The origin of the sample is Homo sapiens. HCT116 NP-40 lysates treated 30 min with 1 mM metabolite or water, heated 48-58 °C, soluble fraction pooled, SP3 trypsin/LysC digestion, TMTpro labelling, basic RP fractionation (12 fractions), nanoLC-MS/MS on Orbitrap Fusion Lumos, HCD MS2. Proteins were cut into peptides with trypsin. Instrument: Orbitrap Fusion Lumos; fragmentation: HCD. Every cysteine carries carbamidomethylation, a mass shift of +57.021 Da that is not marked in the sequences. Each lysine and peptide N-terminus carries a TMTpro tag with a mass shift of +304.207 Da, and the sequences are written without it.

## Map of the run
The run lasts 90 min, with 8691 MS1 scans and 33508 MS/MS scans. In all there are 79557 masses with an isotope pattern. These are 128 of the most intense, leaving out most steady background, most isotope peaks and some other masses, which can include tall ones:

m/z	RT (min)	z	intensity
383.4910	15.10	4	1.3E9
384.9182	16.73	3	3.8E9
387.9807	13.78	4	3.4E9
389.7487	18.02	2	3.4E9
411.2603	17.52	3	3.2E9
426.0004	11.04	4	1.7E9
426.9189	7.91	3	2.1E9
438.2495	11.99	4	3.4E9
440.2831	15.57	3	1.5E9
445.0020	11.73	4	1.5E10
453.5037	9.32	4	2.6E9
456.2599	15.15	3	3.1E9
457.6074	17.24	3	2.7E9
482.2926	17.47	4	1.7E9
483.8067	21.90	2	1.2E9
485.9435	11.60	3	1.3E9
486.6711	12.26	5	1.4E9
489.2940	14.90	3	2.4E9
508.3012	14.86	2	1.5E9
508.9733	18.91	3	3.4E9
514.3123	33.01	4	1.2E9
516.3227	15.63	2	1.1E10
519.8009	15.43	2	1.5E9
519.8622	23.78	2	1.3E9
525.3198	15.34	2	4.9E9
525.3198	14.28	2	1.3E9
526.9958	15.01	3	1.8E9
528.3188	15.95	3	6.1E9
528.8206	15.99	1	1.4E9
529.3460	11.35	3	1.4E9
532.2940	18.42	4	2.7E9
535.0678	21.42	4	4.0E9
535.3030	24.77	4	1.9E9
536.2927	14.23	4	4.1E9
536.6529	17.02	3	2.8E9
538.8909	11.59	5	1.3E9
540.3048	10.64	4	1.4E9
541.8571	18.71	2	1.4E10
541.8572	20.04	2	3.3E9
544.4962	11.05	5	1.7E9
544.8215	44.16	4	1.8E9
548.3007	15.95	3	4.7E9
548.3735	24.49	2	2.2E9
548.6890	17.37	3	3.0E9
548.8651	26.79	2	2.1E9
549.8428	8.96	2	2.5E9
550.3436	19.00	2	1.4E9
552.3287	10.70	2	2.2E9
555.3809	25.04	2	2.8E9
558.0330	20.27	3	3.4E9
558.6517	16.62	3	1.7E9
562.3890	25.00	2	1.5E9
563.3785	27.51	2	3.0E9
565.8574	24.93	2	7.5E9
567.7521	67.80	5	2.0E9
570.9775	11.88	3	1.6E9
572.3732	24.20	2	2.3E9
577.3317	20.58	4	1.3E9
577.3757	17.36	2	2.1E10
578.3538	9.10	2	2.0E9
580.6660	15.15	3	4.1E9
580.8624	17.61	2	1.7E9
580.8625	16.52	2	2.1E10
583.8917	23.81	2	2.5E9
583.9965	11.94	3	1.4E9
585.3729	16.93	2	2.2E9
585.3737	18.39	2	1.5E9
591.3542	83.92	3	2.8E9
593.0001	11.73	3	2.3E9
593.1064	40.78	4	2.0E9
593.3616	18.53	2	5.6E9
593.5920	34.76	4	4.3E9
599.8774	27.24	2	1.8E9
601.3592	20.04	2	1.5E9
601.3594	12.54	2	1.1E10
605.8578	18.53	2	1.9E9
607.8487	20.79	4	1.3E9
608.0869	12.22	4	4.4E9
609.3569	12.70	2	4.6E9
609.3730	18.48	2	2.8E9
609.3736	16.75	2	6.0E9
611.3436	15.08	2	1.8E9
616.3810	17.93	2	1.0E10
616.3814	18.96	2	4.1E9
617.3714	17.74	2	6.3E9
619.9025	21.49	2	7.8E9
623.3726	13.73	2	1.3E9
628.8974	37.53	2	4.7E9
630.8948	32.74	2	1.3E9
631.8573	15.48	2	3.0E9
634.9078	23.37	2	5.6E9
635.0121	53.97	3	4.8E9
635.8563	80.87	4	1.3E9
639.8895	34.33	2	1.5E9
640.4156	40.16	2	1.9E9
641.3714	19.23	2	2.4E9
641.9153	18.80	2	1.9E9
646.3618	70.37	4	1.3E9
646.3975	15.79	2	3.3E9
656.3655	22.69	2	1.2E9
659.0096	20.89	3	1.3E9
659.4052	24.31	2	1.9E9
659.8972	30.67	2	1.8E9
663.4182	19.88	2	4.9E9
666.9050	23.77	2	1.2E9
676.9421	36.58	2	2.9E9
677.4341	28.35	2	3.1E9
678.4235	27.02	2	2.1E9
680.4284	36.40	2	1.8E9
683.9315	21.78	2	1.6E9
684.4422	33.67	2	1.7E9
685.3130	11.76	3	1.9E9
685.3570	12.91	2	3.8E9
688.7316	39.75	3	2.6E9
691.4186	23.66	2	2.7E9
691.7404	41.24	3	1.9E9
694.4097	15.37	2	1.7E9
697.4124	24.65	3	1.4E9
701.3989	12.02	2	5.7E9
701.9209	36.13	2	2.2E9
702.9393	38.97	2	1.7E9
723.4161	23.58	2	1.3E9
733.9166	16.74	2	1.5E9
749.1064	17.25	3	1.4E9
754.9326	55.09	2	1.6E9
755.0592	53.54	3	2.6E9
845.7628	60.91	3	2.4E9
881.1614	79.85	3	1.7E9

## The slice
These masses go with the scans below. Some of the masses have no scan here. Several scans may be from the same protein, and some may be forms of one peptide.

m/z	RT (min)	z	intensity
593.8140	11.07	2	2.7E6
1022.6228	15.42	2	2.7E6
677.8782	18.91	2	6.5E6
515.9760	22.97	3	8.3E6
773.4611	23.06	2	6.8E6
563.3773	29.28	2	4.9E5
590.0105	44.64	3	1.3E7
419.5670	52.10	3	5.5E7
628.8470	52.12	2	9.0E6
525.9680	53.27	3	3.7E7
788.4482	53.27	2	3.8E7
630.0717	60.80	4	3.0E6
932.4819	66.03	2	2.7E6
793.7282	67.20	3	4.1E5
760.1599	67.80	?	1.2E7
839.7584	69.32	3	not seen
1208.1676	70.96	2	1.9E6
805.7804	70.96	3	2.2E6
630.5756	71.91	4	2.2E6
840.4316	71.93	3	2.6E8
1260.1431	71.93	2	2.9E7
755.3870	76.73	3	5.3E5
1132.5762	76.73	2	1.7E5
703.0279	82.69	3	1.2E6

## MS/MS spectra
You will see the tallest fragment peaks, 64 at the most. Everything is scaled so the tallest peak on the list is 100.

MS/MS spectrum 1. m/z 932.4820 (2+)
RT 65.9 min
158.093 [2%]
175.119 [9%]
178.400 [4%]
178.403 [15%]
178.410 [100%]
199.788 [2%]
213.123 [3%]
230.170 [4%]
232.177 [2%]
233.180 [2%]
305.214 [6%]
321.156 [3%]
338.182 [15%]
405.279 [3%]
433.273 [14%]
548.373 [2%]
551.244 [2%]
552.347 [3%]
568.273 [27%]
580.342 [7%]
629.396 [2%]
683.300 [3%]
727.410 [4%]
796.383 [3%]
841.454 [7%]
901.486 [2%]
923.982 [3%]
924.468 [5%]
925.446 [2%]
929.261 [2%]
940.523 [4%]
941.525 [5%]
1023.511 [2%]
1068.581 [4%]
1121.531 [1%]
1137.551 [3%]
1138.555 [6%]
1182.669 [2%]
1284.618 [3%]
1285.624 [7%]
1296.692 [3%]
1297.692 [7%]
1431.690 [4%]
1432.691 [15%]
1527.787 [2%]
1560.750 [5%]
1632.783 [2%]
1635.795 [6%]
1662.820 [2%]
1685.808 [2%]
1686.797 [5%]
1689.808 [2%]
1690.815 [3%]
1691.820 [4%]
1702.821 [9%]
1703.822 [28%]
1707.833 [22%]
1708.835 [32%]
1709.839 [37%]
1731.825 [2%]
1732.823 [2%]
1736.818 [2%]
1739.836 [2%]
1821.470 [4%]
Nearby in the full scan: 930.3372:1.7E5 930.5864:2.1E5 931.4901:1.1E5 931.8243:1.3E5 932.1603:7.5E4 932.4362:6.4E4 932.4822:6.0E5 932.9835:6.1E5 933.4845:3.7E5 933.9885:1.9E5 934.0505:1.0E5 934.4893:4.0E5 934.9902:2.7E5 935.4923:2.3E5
Peak labels: [(175.119, "y1"), (338.182, "y2"), (568.273, "y4"), (683.300, "y5"), (796.383, "y6"), (1023.511, "y8"), (1137.551, "y9"), (1284.618, "y10"), (1431.690, "y11"), (433.273, "b1"), (580.342, "b2"), (727.410, "b3"), (841.454, "b4"), (940.523, "b5"), (1068.581, "b6"), (1296.692, "b8"), (158.093, "y1-NH3"), (321.156, "y2-NH3"), (551.244, "y4-NH3"), (405.279, "a1"), (552.347, "a2"), (305.214, "intact tag")]
Top hit: QFFNVQLDTEYR
Assignment confidence: 99%
From: StAR-related lipid transfer protein 7, mitochondrial (STARD7, Q9NQZ5)

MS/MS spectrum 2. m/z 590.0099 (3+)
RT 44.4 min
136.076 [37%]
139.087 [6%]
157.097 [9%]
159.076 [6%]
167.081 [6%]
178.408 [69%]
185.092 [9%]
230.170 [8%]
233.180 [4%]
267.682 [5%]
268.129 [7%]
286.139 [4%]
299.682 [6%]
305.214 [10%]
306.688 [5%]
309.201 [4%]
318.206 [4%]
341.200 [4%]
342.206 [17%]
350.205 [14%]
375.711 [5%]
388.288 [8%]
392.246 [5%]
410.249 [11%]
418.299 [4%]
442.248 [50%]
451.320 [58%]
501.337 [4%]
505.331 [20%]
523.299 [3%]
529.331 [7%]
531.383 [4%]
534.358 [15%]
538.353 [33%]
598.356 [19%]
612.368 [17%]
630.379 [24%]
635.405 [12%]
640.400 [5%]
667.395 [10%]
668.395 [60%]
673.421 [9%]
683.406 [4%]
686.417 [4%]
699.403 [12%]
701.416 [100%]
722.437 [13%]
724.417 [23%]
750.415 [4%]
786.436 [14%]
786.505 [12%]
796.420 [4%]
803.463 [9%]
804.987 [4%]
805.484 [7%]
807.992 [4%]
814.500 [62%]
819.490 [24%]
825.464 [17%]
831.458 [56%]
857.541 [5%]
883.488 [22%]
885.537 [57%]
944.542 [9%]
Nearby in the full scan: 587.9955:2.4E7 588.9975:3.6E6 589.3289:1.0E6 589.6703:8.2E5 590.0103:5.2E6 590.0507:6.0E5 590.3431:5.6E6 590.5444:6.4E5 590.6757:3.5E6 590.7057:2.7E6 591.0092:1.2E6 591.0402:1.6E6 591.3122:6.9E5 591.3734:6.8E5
Peak labels: [(451.320, "y1"), (598.356, "y2"), (299.682, "y2^2+"), (699.403, "y3"), (350.205, "y3^2+"), (786.436, "y4"), (883.488, "y5"), (442.248, "y5^2+"), (529.331, "b2"), (630.379, "b3"), (701.416, "b4"), (814.500, "b5"), (885.537, "b6"), (534.358, "y2-CH4SO"), (267.682, "y2-CH4SO^2+"), (635.405, "y3-CH4SO"), (318.206, "y3-CH4SO^2+"), (341.200, "y3-H2O^2+"), (722.437, "y4-CH4SO"), (819.490, "y5-CH4SO"), (410.249, "y5-CH4SO^2+"), (612.368, "b3-H2O"), (683.406, "b4-H2O"), (501.337, "a2"), (673.421, "a4"), (786.505, "a5"), (857.541, "a6"), (157.097, "internal-PS-CO"), (167.081, "internal-PS-H2O"), (185.092, "internal-PS"), (268.129, "internal-PST-H2O"), (286.139, "internal-PST"), (305.214, "intact tag")]
Top hit: E[Dehydrated]ITALAPSTM[Oxidation]K
Assignment confidence: 75%
Other candidates: EIT[Dehydrated]ALAPSTM[Oxidation]K (10%); anything else (15%)
From: Actin, cytoplasmic 2 (ACTG1, P63261) (or a close relative)

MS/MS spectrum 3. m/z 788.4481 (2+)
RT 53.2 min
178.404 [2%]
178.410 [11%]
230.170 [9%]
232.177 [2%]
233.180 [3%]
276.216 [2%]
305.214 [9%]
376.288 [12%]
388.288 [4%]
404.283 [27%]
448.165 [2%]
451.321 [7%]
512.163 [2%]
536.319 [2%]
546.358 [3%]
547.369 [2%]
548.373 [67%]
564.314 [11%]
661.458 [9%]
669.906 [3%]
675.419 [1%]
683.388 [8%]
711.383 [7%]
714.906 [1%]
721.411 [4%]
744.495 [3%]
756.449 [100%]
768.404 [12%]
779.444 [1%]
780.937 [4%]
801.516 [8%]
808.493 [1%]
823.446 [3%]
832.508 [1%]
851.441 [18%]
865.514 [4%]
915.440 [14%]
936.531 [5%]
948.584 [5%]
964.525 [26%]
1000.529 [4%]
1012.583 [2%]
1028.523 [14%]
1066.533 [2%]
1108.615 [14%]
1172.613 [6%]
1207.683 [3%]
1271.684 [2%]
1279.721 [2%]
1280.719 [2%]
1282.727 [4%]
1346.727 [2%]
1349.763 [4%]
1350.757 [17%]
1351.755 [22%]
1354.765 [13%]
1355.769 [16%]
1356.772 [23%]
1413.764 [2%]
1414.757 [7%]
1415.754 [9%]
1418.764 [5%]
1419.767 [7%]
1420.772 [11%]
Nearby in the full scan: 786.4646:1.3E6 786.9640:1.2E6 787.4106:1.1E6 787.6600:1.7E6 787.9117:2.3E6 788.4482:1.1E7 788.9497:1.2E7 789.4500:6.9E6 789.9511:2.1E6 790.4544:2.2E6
Peak labels: [(451.321, "y1"), (548.373, "y2"), (661.458, "y3"), (808.493, "y4"), (865.514, "y5"), (1012.583, "y6"), (1172.613, "y7"), (404.283, "b1"), (564.314, "b2"), (711.383, "b3"), (768.404, "b4"), (915.440, "b5"), (1028.523, "b6"), (744.495, "y4-CH4SO"), (801.516, "y5-CH4SO"), (948.584, "y6-CH4SO"), (1108.615, "y7-CH4SO"), (851.441, "b5-CH4SO"), (964.525, "b6-CH4SO"), (376.288, "a1"), (536.319, "a2"), (683.388, "a3"), (1000.529, "a6"), (756.449, "precursor-CH4SO^2+"), (779.444, "precursor-H2O^2+"), (512.163, "internal-CFGM[Oxidation]"), (305.214, "intact tag")]
Top hit: VCFGM[Oxidation]LPK
Assignment confidence: 99%
From: Peptidyl-tRNA hydrolase 2, mitochondrial (PTRH2, Q9Y3E5)

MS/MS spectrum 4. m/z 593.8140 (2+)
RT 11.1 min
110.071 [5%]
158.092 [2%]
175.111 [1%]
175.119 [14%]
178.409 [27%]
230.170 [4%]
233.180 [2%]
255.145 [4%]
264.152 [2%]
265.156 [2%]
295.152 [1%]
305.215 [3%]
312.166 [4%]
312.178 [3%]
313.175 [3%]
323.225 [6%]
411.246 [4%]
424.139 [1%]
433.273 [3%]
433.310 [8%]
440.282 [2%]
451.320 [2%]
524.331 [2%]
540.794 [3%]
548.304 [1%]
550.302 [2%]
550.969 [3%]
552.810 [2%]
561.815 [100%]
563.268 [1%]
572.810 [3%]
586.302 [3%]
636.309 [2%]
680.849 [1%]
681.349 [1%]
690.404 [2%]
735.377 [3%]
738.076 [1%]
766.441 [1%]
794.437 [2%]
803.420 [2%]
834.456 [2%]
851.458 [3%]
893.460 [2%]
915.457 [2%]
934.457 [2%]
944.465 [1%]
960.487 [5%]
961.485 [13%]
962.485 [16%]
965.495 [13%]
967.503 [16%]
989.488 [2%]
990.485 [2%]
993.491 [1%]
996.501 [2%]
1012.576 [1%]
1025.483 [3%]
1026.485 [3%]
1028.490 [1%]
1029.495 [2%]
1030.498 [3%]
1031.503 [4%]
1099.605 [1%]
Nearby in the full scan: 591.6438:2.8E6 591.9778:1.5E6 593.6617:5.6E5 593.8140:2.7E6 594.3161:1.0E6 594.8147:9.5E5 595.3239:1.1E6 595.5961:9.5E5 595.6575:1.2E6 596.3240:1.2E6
Peak labels: [(175.119, "y1"), (636.309, "y6"), (735.377, "y7"), (915.457, "b6"), (158.092, "y1-NH3"), (255.145, "y2-NH3"), (312.166, "y3-NH3"), (794.437, "b5-CH4SO"), (851.458, "b6-CH4SO"), (561.815, "precursor-CH4SO^2+"), (305.215, "intact tag")]
Top hit: M[Oxidation]VGSYGPR
Assignment confidence: 80%
Other candidates: anything else (20%)
From: Rho GDP-dissociation inhibitor 1 (ARHGDIA, P52565) (or a close relative), if the peptide is right

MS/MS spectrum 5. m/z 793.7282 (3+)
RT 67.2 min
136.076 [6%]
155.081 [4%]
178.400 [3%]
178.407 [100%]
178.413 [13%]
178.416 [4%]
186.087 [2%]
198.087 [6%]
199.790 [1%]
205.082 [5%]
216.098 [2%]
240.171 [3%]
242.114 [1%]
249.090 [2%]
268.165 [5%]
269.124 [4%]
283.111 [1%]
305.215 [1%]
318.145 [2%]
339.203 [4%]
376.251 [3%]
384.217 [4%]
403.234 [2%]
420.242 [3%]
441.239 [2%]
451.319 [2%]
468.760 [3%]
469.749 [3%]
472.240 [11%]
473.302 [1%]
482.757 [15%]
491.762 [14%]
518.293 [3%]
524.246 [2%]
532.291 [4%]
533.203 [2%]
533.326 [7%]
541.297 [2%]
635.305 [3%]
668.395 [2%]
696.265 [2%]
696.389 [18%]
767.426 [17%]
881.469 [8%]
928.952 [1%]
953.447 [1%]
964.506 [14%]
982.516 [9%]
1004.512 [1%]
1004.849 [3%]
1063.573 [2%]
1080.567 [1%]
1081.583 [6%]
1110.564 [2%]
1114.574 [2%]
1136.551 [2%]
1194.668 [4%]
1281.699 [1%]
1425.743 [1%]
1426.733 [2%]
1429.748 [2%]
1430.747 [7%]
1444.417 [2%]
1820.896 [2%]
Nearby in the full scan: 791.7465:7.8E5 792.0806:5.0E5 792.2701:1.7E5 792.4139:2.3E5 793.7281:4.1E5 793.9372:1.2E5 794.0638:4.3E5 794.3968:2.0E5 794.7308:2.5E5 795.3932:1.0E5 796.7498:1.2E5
Peak labels: [(205.082, "y2"), (472.240, "y5"), (635.305, "y6"), (420.242, "b1"), (533.326, "b2"), (696.389, "b3"), (767.426, "b4"), (881.469, "b5"), (982.516, "b6"), (1081.583, "b7"), (1194.668, "b8"), (1281.699, "b9"), (964.506, "b6-H2O"), (1063.573, "b7-H2O"), (668.395, "a3"), (198.087, "internal-GGT-H2O"), (216.098, "internal-GGT"), (268.165, "internal-PGI"), (318.145, "internal-YPG"), (339.203, "internal-PGIA"), (136.076, "imm(Y)"), (305.215, "intact tag")]
Top hit: DLYANTVLSGGTTM[Oxidation]YPGIAD
Assignment confidence: 99%
From: Actin, cytoplasmic 2 (ACTG1, P63261) (or a close relative)

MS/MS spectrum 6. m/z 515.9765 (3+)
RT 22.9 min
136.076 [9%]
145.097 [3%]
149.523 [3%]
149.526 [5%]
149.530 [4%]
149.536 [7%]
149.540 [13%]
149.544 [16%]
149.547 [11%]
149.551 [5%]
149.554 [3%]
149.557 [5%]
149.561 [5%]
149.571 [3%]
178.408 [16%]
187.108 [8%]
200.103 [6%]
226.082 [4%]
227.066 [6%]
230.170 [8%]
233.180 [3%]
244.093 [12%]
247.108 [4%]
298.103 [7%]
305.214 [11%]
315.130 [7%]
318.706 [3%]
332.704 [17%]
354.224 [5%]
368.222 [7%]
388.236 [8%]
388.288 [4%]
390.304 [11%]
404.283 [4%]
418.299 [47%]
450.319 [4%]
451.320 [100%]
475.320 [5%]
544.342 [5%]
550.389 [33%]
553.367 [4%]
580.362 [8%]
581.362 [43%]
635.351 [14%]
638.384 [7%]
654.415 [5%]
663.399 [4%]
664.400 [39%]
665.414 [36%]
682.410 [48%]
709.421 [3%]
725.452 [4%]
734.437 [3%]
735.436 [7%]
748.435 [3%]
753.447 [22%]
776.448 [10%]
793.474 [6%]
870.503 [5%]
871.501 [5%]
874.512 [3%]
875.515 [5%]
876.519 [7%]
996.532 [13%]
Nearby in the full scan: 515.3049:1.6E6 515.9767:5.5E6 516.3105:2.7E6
Peak labels: [(451.320, "y1"), (550.389, "y2"), (665.414, "y3"), (793.474, "y4"), (418.299, "b1"), (581.362, "b2"), (682.410, "b3"), (753.447, "b4"), (996.532, "b6"), (776.448, "y4-NH3"), (388.236, "y4-H2O^2+"), (664.400, "b3-H2O"), (735.436, "b4-H2O"), (390.304, "a1"), (553.367, "a2"), (654.415, "a3"), (725.452, "a4"), (200.103, "internal-AQ"), (244.093, "internal-QD"), (315.130, "internal-AQD"), (136.076, "imm(Y)"), (305.214, "intact tag")]
Top hit: IYTAQDVK
Assignment confidence: 99%
From: Beta-hexosaminidase subunit alpha (HEXA, P06865)

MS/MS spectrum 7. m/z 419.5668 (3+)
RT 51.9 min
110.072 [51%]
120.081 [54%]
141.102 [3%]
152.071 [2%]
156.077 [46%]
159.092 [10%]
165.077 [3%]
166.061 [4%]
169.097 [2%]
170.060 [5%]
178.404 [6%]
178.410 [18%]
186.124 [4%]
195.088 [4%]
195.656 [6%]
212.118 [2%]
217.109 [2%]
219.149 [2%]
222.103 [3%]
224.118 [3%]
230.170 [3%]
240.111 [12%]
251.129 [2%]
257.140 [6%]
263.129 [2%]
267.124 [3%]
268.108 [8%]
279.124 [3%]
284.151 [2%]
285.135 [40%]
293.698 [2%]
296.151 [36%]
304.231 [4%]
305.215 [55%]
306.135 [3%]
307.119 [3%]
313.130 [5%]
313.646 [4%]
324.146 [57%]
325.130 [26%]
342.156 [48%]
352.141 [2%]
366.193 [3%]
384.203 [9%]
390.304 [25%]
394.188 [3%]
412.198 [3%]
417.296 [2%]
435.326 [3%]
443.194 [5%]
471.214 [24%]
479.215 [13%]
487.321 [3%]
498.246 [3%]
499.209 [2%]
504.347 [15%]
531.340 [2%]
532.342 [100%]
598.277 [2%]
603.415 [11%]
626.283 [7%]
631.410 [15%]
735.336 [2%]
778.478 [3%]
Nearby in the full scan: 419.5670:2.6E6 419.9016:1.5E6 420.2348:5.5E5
Peak labels: [(156.077, "y1"), (342.156, "y2"), (479.215, "y3"), (240.111, "y3^2+"), (626.283, "y4"), (313.646, "y4^2+"), (532.342, "b2"), (631.410, "b3"), (778.478, "b4"), (324.146, "y2-H2O"), (390.304, "a1"), (504.347, "a2"), (603.415, "a3"), (257.140, "internal-FH-CO"), (285.135, "internal-FH"), (384.203, "internal-VFH"), (471.214, "internal-FHW"), (498.246, "internal-NVFH"), (110.072, "imm(H)"), (120.081, "imm(F)"), (159.092, "imm(W)"), (305.215, "intact tag")]
Top hit: LNVFHWH
Assignment confidence: 95%
From: Beta-hexosaminidase subunit alpha (HEXA, P06865)

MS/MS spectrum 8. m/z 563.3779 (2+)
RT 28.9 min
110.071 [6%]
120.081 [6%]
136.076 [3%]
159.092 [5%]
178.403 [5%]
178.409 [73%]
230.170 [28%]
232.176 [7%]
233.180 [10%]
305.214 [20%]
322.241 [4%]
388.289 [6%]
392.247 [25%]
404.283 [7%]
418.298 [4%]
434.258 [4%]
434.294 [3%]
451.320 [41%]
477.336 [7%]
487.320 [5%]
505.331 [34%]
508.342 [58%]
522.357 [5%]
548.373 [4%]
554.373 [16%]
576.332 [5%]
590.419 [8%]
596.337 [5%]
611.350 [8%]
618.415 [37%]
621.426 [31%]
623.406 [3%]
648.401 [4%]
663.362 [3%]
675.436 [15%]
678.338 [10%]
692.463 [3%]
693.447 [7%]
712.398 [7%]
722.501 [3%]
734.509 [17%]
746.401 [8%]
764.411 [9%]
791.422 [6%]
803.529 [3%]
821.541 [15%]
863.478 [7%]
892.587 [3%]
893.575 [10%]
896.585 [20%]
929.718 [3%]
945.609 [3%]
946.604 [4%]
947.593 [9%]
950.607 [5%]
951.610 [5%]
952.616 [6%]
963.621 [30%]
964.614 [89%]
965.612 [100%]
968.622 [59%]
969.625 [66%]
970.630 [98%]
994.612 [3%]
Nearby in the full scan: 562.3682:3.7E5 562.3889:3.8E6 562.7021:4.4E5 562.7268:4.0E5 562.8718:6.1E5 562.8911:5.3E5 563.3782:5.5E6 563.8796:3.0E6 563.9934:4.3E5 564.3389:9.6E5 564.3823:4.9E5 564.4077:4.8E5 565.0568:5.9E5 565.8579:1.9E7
Peak labels: no ion series assigned
Top hit: unassigned

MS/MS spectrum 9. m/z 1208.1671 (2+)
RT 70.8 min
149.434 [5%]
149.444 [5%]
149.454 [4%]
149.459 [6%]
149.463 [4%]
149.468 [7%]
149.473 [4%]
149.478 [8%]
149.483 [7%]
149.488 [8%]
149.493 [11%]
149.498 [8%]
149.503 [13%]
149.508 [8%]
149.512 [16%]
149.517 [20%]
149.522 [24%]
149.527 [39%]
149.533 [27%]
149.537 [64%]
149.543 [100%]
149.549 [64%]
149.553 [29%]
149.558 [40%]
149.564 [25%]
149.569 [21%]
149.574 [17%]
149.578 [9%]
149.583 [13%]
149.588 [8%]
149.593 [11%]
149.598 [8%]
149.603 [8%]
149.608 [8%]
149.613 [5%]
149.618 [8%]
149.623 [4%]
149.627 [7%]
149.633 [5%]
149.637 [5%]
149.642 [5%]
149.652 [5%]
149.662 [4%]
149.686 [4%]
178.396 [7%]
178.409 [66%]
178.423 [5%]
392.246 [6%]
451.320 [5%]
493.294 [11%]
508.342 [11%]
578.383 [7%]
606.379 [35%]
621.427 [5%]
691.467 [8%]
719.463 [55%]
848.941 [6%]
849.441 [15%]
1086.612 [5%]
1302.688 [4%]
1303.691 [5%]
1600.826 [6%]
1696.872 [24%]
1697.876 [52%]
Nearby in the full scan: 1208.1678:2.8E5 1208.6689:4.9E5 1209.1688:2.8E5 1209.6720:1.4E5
Peak labels: [(451.320, "y1"), (508.342, "y2"), (621.427, "y3"), (1086.612, "y8"), (1302.688, "y10"), (1696.872, "y14"), (848.941, "y14^2+"), (392.246, "b1"), (493.294, "b2"), (606.379, "b3"), (719.463, "b4"), (578.383, "a3"), (691.467, "a4"), (1303.691, "y10 M+1")]
Top hit: STLLPPEASEGSSSFLGK
Assignment confidence: 99%
From: Endonuclease domain-containing 1 protein (ENDOD1, O94919)

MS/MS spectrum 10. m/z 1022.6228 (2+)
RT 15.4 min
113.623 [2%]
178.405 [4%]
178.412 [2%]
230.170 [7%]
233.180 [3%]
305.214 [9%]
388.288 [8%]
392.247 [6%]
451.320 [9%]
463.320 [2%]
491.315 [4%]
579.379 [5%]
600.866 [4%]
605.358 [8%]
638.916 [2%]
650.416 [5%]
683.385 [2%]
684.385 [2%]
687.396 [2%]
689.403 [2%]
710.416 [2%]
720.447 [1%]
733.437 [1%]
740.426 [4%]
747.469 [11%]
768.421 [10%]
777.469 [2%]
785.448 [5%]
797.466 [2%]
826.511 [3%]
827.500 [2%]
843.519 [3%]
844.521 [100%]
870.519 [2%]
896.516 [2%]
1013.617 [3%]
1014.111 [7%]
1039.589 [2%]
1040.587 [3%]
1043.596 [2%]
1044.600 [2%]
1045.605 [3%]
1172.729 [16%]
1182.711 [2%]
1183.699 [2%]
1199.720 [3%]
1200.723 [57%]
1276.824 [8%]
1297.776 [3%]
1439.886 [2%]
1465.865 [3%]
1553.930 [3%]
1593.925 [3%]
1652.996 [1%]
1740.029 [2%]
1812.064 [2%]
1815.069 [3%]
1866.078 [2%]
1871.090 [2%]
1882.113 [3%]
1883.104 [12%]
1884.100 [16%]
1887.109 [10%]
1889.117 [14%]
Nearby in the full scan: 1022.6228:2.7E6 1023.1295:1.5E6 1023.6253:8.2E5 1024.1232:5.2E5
Peak labels: [(451.320, "y1"), (579.379, "y2"), (650.416, "y3"), (747.469, "y4"), (844.521, "y5"), (1276.824, "y6"), (638.916, "y6^2+"), (1439.886, "y7"), (720.447, "y7^2+"), (1553.930, "y8"), (777.469, "y8^2+"), (1652.996, "y9"), (392.247, "b1"), (491.315, "b2"), (605.358, "b3"), (768.421, "b4"), (1200.723, "b5"), (600.866, "b5^2+"), (1297.776, "b6"), (1465.865, "b8"), (733.437, "b8^2+"), (1593.925, "b9"), (797.466, "b9^2+"), (827.500, "y5-NH3"), (1182.711, "b5-H2O"), (1183.699, "b5-NH3"), (689.403, "b7-NH3^2+"), (463.320, "a2"), (740.426, "a4"), (1172.729, "a5"), (1013.617, "precursor-H2O^2+"), (1014.111, "precursor-NH3^2+"), (710.416, "internal-NYK"), (305.214, "intact tag")]
Top hit: SVNYKPPAQK
Assignment confidence: 99%
From: Rho GDP-dissociation inhibitor 1 (ARHGDIA, P52565)

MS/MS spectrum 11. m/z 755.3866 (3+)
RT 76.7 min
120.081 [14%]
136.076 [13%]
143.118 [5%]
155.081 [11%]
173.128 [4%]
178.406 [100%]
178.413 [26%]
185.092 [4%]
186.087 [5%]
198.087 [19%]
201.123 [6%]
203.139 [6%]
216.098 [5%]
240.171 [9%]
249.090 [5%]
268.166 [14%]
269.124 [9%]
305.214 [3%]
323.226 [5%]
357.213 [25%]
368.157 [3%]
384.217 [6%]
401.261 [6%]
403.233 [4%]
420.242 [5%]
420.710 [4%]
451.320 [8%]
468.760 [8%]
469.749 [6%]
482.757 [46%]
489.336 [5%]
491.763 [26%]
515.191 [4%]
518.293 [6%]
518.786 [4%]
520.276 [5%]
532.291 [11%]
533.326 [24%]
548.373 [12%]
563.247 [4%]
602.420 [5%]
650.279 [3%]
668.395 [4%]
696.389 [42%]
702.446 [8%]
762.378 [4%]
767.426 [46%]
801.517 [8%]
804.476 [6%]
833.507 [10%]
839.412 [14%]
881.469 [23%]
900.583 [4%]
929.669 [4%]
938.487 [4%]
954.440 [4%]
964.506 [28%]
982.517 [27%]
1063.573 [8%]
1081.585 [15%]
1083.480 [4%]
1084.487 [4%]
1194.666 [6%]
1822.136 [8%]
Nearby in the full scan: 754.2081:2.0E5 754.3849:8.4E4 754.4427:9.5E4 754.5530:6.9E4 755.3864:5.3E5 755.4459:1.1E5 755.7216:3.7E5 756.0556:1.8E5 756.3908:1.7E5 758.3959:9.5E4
Compared with scan 5, the neutral mass is about 115.02 Da lighter. The peaks in common include that scan's b1, b2, b3, b4, b5, b6, b7 and b8. Moved by the same mass: scan 5's y5 to 357.213 (y4 here), y6 to 520.276 (y5 here).
Peak labels: [(203.139, "y2"), (357.213, "y4"), (520.276, "y5"), (420.242, "b1"), (533.326, "b2"), (696.389, "b3"), (767.426, "b4"), (881.469, "b5"), (982.517, "b6"), (1081.585, "b7"), (1194.666, "b8"), (964.506, "b6-H2O"), (1063.573, "b7-H2O"), (668.395, "a3"), (198.087, "internal-GGT-H2O"), (216.098, "internal-GGT"), (268.166, "internal-PGI"), (136.076, "imm(Y)"), (305.214, "intact tag")]
Top hit: DLYANTVLSGGTTM[Oxidation]YPGIA
Assignment confidence: 99%
From: Actin, cytoplasmic 2 (ACTG1, P63261) (or a close relative)

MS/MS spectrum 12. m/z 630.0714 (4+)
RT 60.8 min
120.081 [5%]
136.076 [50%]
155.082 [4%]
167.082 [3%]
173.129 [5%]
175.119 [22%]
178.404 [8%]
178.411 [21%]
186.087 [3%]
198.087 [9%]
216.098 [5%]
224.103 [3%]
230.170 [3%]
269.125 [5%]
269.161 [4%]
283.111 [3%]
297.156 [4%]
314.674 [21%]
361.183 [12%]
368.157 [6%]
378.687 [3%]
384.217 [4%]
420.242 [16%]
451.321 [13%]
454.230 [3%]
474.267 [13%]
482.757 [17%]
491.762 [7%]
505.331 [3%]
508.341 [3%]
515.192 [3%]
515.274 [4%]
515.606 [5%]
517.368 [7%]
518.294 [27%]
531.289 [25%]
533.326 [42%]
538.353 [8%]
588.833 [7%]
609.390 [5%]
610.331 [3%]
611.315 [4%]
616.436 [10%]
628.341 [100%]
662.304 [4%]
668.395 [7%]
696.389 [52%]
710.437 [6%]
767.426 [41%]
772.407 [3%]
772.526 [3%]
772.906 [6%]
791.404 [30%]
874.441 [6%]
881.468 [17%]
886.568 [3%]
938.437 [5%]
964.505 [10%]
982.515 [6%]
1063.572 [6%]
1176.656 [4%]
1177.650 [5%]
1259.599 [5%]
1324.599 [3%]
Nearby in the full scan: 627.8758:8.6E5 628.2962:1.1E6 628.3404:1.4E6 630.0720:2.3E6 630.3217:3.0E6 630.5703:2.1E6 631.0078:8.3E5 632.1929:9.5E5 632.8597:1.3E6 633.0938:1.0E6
Peak labels: [(175.119, "y1"), (361.183, "y3"), (474.267, "y4"), (531.289, "y5"), (628.341, "y6"), (314.674, "y6^2+"), (791.404, "y7"), (938.437, "y8"), (420.242, "b1"), (533.326, "b2"), (696.389, "b3"), (767.426, "b4"), (881.468, "b5"), (964.505, "b6"), (1063.572, "b7"), (1176.656, "b8"), (610.331, "y6-H2O"), (611.315, "y6-NH3"), (874.441, "y8-CH4SO"), (662.304, "y13-H2O^2+"), (505.331, "a2"), (668.395, "a3"), (155.082, "internal-PG"), (186.087, "internal-AN"), (198.087, "internal-NT[Dehydrated]"), (216.098, "internal-GGT"), (269.125, "internal-ANT[Dehydrated]"), (297.156, "internal-NT[Dehydrated]V"), (454.230, "internal-PGIAD"), (136.076, "imm(Y)"), (1177.650, "b8 M+1")]
Top hit: DLYANT[Dehydrated]VLSGGTTM[Oxidation]YPGIADR
Assignment confidence: 25%
Other candidates: DLYANTVLSGGT[Dehydrated]TM[Oxidation]YPGIADR (20%); DLYANTVLSGGTT[Dehydrated]M[Oxidation]YPGIADR (20%); DLYANTVLS[Dehydrated]GGTTM[Oxidation]YPGIADR (15%); anything else (20%)
From: Actin, cytoplasmic 2 (ACTG1, P63261) (or a close relative), if the peptide is right

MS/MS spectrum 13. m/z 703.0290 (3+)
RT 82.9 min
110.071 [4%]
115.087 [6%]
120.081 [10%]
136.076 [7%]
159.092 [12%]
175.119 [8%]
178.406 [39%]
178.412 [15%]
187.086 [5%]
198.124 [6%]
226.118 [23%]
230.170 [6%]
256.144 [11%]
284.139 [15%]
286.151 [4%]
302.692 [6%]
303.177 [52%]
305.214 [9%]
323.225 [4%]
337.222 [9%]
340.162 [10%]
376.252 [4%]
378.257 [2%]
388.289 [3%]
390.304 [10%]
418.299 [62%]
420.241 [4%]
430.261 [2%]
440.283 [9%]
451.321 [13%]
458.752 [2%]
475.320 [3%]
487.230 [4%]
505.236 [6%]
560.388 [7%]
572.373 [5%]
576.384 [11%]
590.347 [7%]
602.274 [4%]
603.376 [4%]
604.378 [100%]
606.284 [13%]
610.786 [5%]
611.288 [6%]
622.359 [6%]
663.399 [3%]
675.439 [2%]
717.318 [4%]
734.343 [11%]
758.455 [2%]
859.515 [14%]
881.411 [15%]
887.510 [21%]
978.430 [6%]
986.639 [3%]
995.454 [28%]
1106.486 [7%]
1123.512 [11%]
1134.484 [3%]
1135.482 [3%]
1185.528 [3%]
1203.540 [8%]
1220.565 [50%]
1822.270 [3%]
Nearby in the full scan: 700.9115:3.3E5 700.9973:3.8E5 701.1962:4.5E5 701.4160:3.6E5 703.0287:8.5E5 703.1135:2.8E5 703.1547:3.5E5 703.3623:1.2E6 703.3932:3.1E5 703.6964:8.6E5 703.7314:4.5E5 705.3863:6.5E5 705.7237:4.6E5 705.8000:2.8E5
Peak labels: [(175.119, "y1"), (303.177, "y2"), (505.236, "y4"), (606.284, "y5"), (734.343, "y6"), (881.411, "y7"), (995.454, "y8"), (1123.512, "y9"), (1220.565, "y10"), (610.786, "y10^2+"), (418.299, "b1"), (604.378, "b2"), (887.510, "b4"), (286.151, "y2-NH3"), (487.230, "y4-H2O"), (717.318, "y6-NH3"), (978.430, "y8-NH3"), (1106.486, "y9-NH3"), (1203.540, "y10-NH3"), (602.274, "y10-NH3^2+"), (390.304, "a1"), (576.384, "a2"), (859.515, "a4"), (198.124, "internal-PQ-CO"), (226.118, "internal-PQ"), (256.144, "internal-WP-CO"), (284.139, "internal-WP"), (340.162, "internal-PQN"), (120.081, "imm(F)"), (159.092, "imm(W)"), (305.214, "intact tag"), (611.288, "y10^2+ M+1")]
Top hit: LWPWPQNFQTSDQR
Assignment confidence: 99%
From: Beta-hexosaminidase subunit alpha (HEXA, P06865)

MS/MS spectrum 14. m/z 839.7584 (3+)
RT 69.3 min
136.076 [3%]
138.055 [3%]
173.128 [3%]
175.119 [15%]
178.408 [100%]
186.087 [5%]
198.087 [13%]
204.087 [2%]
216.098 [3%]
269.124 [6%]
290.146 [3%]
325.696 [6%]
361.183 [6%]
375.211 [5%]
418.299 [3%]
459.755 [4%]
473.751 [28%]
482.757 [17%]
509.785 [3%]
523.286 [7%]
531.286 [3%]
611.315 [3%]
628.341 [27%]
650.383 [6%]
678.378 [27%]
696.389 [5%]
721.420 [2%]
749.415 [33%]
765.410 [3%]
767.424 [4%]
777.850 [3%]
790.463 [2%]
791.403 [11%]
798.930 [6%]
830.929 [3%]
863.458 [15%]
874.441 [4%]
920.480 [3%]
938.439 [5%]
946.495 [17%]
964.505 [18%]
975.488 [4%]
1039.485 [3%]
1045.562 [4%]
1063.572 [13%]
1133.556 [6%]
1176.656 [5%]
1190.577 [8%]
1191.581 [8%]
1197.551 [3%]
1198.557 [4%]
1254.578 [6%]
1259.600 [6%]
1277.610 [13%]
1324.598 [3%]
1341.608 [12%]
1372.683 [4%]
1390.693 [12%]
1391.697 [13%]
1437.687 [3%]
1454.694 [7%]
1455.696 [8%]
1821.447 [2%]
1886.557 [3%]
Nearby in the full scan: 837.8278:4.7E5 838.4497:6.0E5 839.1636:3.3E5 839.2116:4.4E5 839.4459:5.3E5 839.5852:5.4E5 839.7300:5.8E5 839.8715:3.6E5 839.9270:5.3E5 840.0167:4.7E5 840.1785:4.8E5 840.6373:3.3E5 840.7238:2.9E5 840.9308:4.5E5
Peak labels: no ion series assigned
Top hit: no peptide assigned

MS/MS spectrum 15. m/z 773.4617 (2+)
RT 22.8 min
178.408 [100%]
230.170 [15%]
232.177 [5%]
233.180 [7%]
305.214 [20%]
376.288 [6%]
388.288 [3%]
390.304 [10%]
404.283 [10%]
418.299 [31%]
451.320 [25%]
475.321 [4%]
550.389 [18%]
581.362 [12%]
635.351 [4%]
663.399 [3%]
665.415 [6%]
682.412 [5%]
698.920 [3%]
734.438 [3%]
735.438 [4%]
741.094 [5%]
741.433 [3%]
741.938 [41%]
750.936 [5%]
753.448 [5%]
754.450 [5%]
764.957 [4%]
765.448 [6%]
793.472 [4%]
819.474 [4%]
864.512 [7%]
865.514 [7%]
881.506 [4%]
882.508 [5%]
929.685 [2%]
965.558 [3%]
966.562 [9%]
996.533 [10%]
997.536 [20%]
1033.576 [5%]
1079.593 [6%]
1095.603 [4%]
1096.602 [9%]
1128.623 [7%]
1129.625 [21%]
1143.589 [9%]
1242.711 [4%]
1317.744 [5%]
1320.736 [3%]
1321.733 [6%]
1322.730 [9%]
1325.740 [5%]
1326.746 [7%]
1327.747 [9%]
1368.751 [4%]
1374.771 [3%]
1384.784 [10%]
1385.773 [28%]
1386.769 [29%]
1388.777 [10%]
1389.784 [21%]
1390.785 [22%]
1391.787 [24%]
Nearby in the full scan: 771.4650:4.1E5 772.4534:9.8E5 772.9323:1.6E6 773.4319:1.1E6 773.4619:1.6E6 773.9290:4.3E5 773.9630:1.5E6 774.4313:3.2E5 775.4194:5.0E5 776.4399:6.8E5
The same neutral mass as scan 6, at another charge and at about the same time. Shared peaks include scan 6's b2, b3, b4, b6, y1, y2, y3 and y4.
Peak labels: [(451.320, "y1"), (550.389, "y2"), (665.415, "y3"), (793.472, "y4"), (864.512, "y5"), (965.558, "y6"), (1128.623, "y7"), (418.299, "b1"), (581.362, "b2"), (682.412, "b3"), (753.448, "b4"), (881.506, "b5"), (996.533, "b6"), (1095.603, "b7"), (735.438, "b4-H2O"), (390.304, "a1"), (305.214, "intact tag"), (865.514, "y5 M+1"), (882.508, "b5 M+1")]
Top hit: IYTAQDVK
Assignment confidence: 99%
From: Beta-hexosaminidase subunit alpha (HEXA, P06865)

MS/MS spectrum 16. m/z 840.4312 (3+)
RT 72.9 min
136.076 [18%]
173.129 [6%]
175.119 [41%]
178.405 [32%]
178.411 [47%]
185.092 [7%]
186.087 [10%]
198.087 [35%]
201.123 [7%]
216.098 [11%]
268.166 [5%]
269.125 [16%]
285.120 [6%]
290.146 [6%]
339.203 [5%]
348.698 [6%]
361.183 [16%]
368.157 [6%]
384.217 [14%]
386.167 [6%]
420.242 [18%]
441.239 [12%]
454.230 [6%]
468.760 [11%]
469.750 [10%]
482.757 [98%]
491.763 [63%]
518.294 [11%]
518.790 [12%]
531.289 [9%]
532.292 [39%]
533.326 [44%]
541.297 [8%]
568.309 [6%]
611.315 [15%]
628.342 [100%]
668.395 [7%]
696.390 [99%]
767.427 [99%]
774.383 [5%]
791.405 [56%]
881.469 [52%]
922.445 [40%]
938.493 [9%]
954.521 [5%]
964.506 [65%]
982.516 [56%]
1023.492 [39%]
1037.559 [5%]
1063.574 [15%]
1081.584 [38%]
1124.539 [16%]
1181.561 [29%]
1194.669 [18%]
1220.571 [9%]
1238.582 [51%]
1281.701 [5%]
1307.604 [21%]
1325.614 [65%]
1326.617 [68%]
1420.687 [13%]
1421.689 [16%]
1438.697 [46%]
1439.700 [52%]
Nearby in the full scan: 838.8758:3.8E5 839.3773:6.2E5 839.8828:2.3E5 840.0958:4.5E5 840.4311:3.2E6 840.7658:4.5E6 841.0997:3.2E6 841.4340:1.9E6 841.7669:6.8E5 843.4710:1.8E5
Compared with scan 5, the neutral mass is about 140.11 Da heavier. Recurring here: scan 5's b2, b3, b4, b5, b6, b7, b8 and b9.
Peak labels: [(175.119, "y1"), (290.146, "y2"), (361.183, "y3"), (531.289, "y5"), (628.342, "y6"), (791.405, "y7"), (922.445, "y8"), (1023.492, "y9"), (1124.539, "y10"), (1181.561, "y11"), (1238.582, "y12"), (1325.614, "y13"), (1438.697, "y14"), (420.242, "b1"), (533.326, "b2"), (696.390, "b3"), (767.427, "b4"), (881.469, "b5"), (982.516, "b6"), (1081.584, "b7"), (1194.669, "b8"), (1281.701, "b9"), (611.315, "y6-NH3"), (774.383, "y7-NH3"), (1220.571, "y12-H2O"), (1307.604, "y13-H2O"), (1420.687, "y14-H2O"), (964.506, "b6-H2O"), (1063.574, "b7-H2O"), (668.395, "a3"), (954.521, "a6"), (173.129, "internal-TV-CO"), (186.087, "internal-AN"), (198.087, "internal-NT-H2O"), (201.123, "internal-TV"), (216.098, "internal-NT"), (268.166, "internal-PGI"), (339.203, "internal-PGIA"), (454.230, "internal-PGIAD"), (136.076, "imm(Y)"), (1326.617, "y13 M+1"), (1421.689, "y14-H2O M+1"), (1439.700, "y14 M+1")]
Top hit: DLYANTVLSGGTTMYPGIADR
Assignment confidence: 99%
From: Actin, cytoplasmic 2 (ACTG1, P63261) (or a close relative)

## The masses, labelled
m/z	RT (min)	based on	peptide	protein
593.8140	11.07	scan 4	M[Oxidation]VGSYGPR (uncertain)	ARHGDIA (or a close relative), if the peptide is right
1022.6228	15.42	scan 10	SVNYKPPAQK	ARHGDIA
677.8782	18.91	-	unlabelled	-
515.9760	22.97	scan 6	IYTAQDVK	HEXA
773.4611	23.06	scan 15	IYTAQDVK	HEXA
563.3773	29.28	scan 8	unlabelled	-
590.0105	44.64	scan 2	E[Dehydrated]ITALAPSTM[Oxidation]K (site uncertain)	ACTG1 (or a close relative)
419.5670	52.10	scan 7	LNVFHWH	HEXA
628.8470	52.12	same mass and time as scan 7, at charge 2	LNVFHWH	HEXA
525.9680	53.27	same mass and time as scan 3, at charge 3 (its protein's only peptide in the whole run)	VCFGM[Oxidation]LPK	PTRH2 (rests on one peptide)
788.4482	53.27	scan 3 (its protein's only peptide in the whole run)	VCFGM[Oxidation]LPK	PTRH2 (rests on one peptide)
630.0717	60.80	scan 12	DLYANT[Dehydrated]VLSGGTTM[Oxidation]YPGIADR (only a guess)	ACTG1 (or a close relative), if the peptide is right
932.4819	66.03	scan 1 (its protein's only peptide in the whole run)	QFFNVQLDTEYR	STARD7 (rests on one peptide)
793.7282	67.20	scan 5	DLYANTVLSGGTTM[Oxidation]YPGIAD	ACTG1 (or a close relative)
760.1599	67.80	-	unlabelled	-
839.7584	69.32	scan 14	unlabelled	-
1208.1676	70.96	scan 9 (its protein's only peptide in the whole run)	STLLPPEASEGSSSFLGK	ENDOD1 (rests on one peptide)
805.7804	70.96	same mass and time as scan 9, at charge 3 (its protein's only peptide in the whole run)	STLLPPEASEGSSSFLGK	ENDOD1 (rests on one peptide)
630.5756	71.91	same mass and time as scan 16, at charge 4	DLYANTVLSGGTTMYPGIADR	ACTG1 (or a close relative)
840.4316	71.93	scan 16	DLYANTVLSGGTTMYPGIADR	ACTG1 (or a close relative)
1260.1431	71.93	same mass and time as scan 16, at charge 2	DLYANTVLSGGTTMYPGIADR	ACTG1 (or a close relative)
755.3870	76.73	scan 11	DLYANTVLSGGTTM[Oxidation]YPGIA	ACTG1 (or a close relative)
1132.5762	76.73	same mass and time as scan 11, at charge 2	DLYANTVLSGGTTM[Oxidation]YPGIA	ACTG1 (or a close relative)
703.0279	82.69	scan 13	LWPWPQNFQTSDQR	HEXA

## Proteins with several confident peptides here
- Scans 2, 5, 11 and 16: 4 peptides of Actin, cytoplasmic 2 (ACTG1, P63261). These scans cover residues 292-312 and 316-326 of its 375 residues. Each could also come from a close relative. Scan 12 may belong here too.
- Scans 6, 7, 13 and 15: 3 peptides of Beta-hexosaminidase subunit alpha (HEXA, P06865). These scans cover residues 23-36, 198-204 and 233-240 of its 529 residues.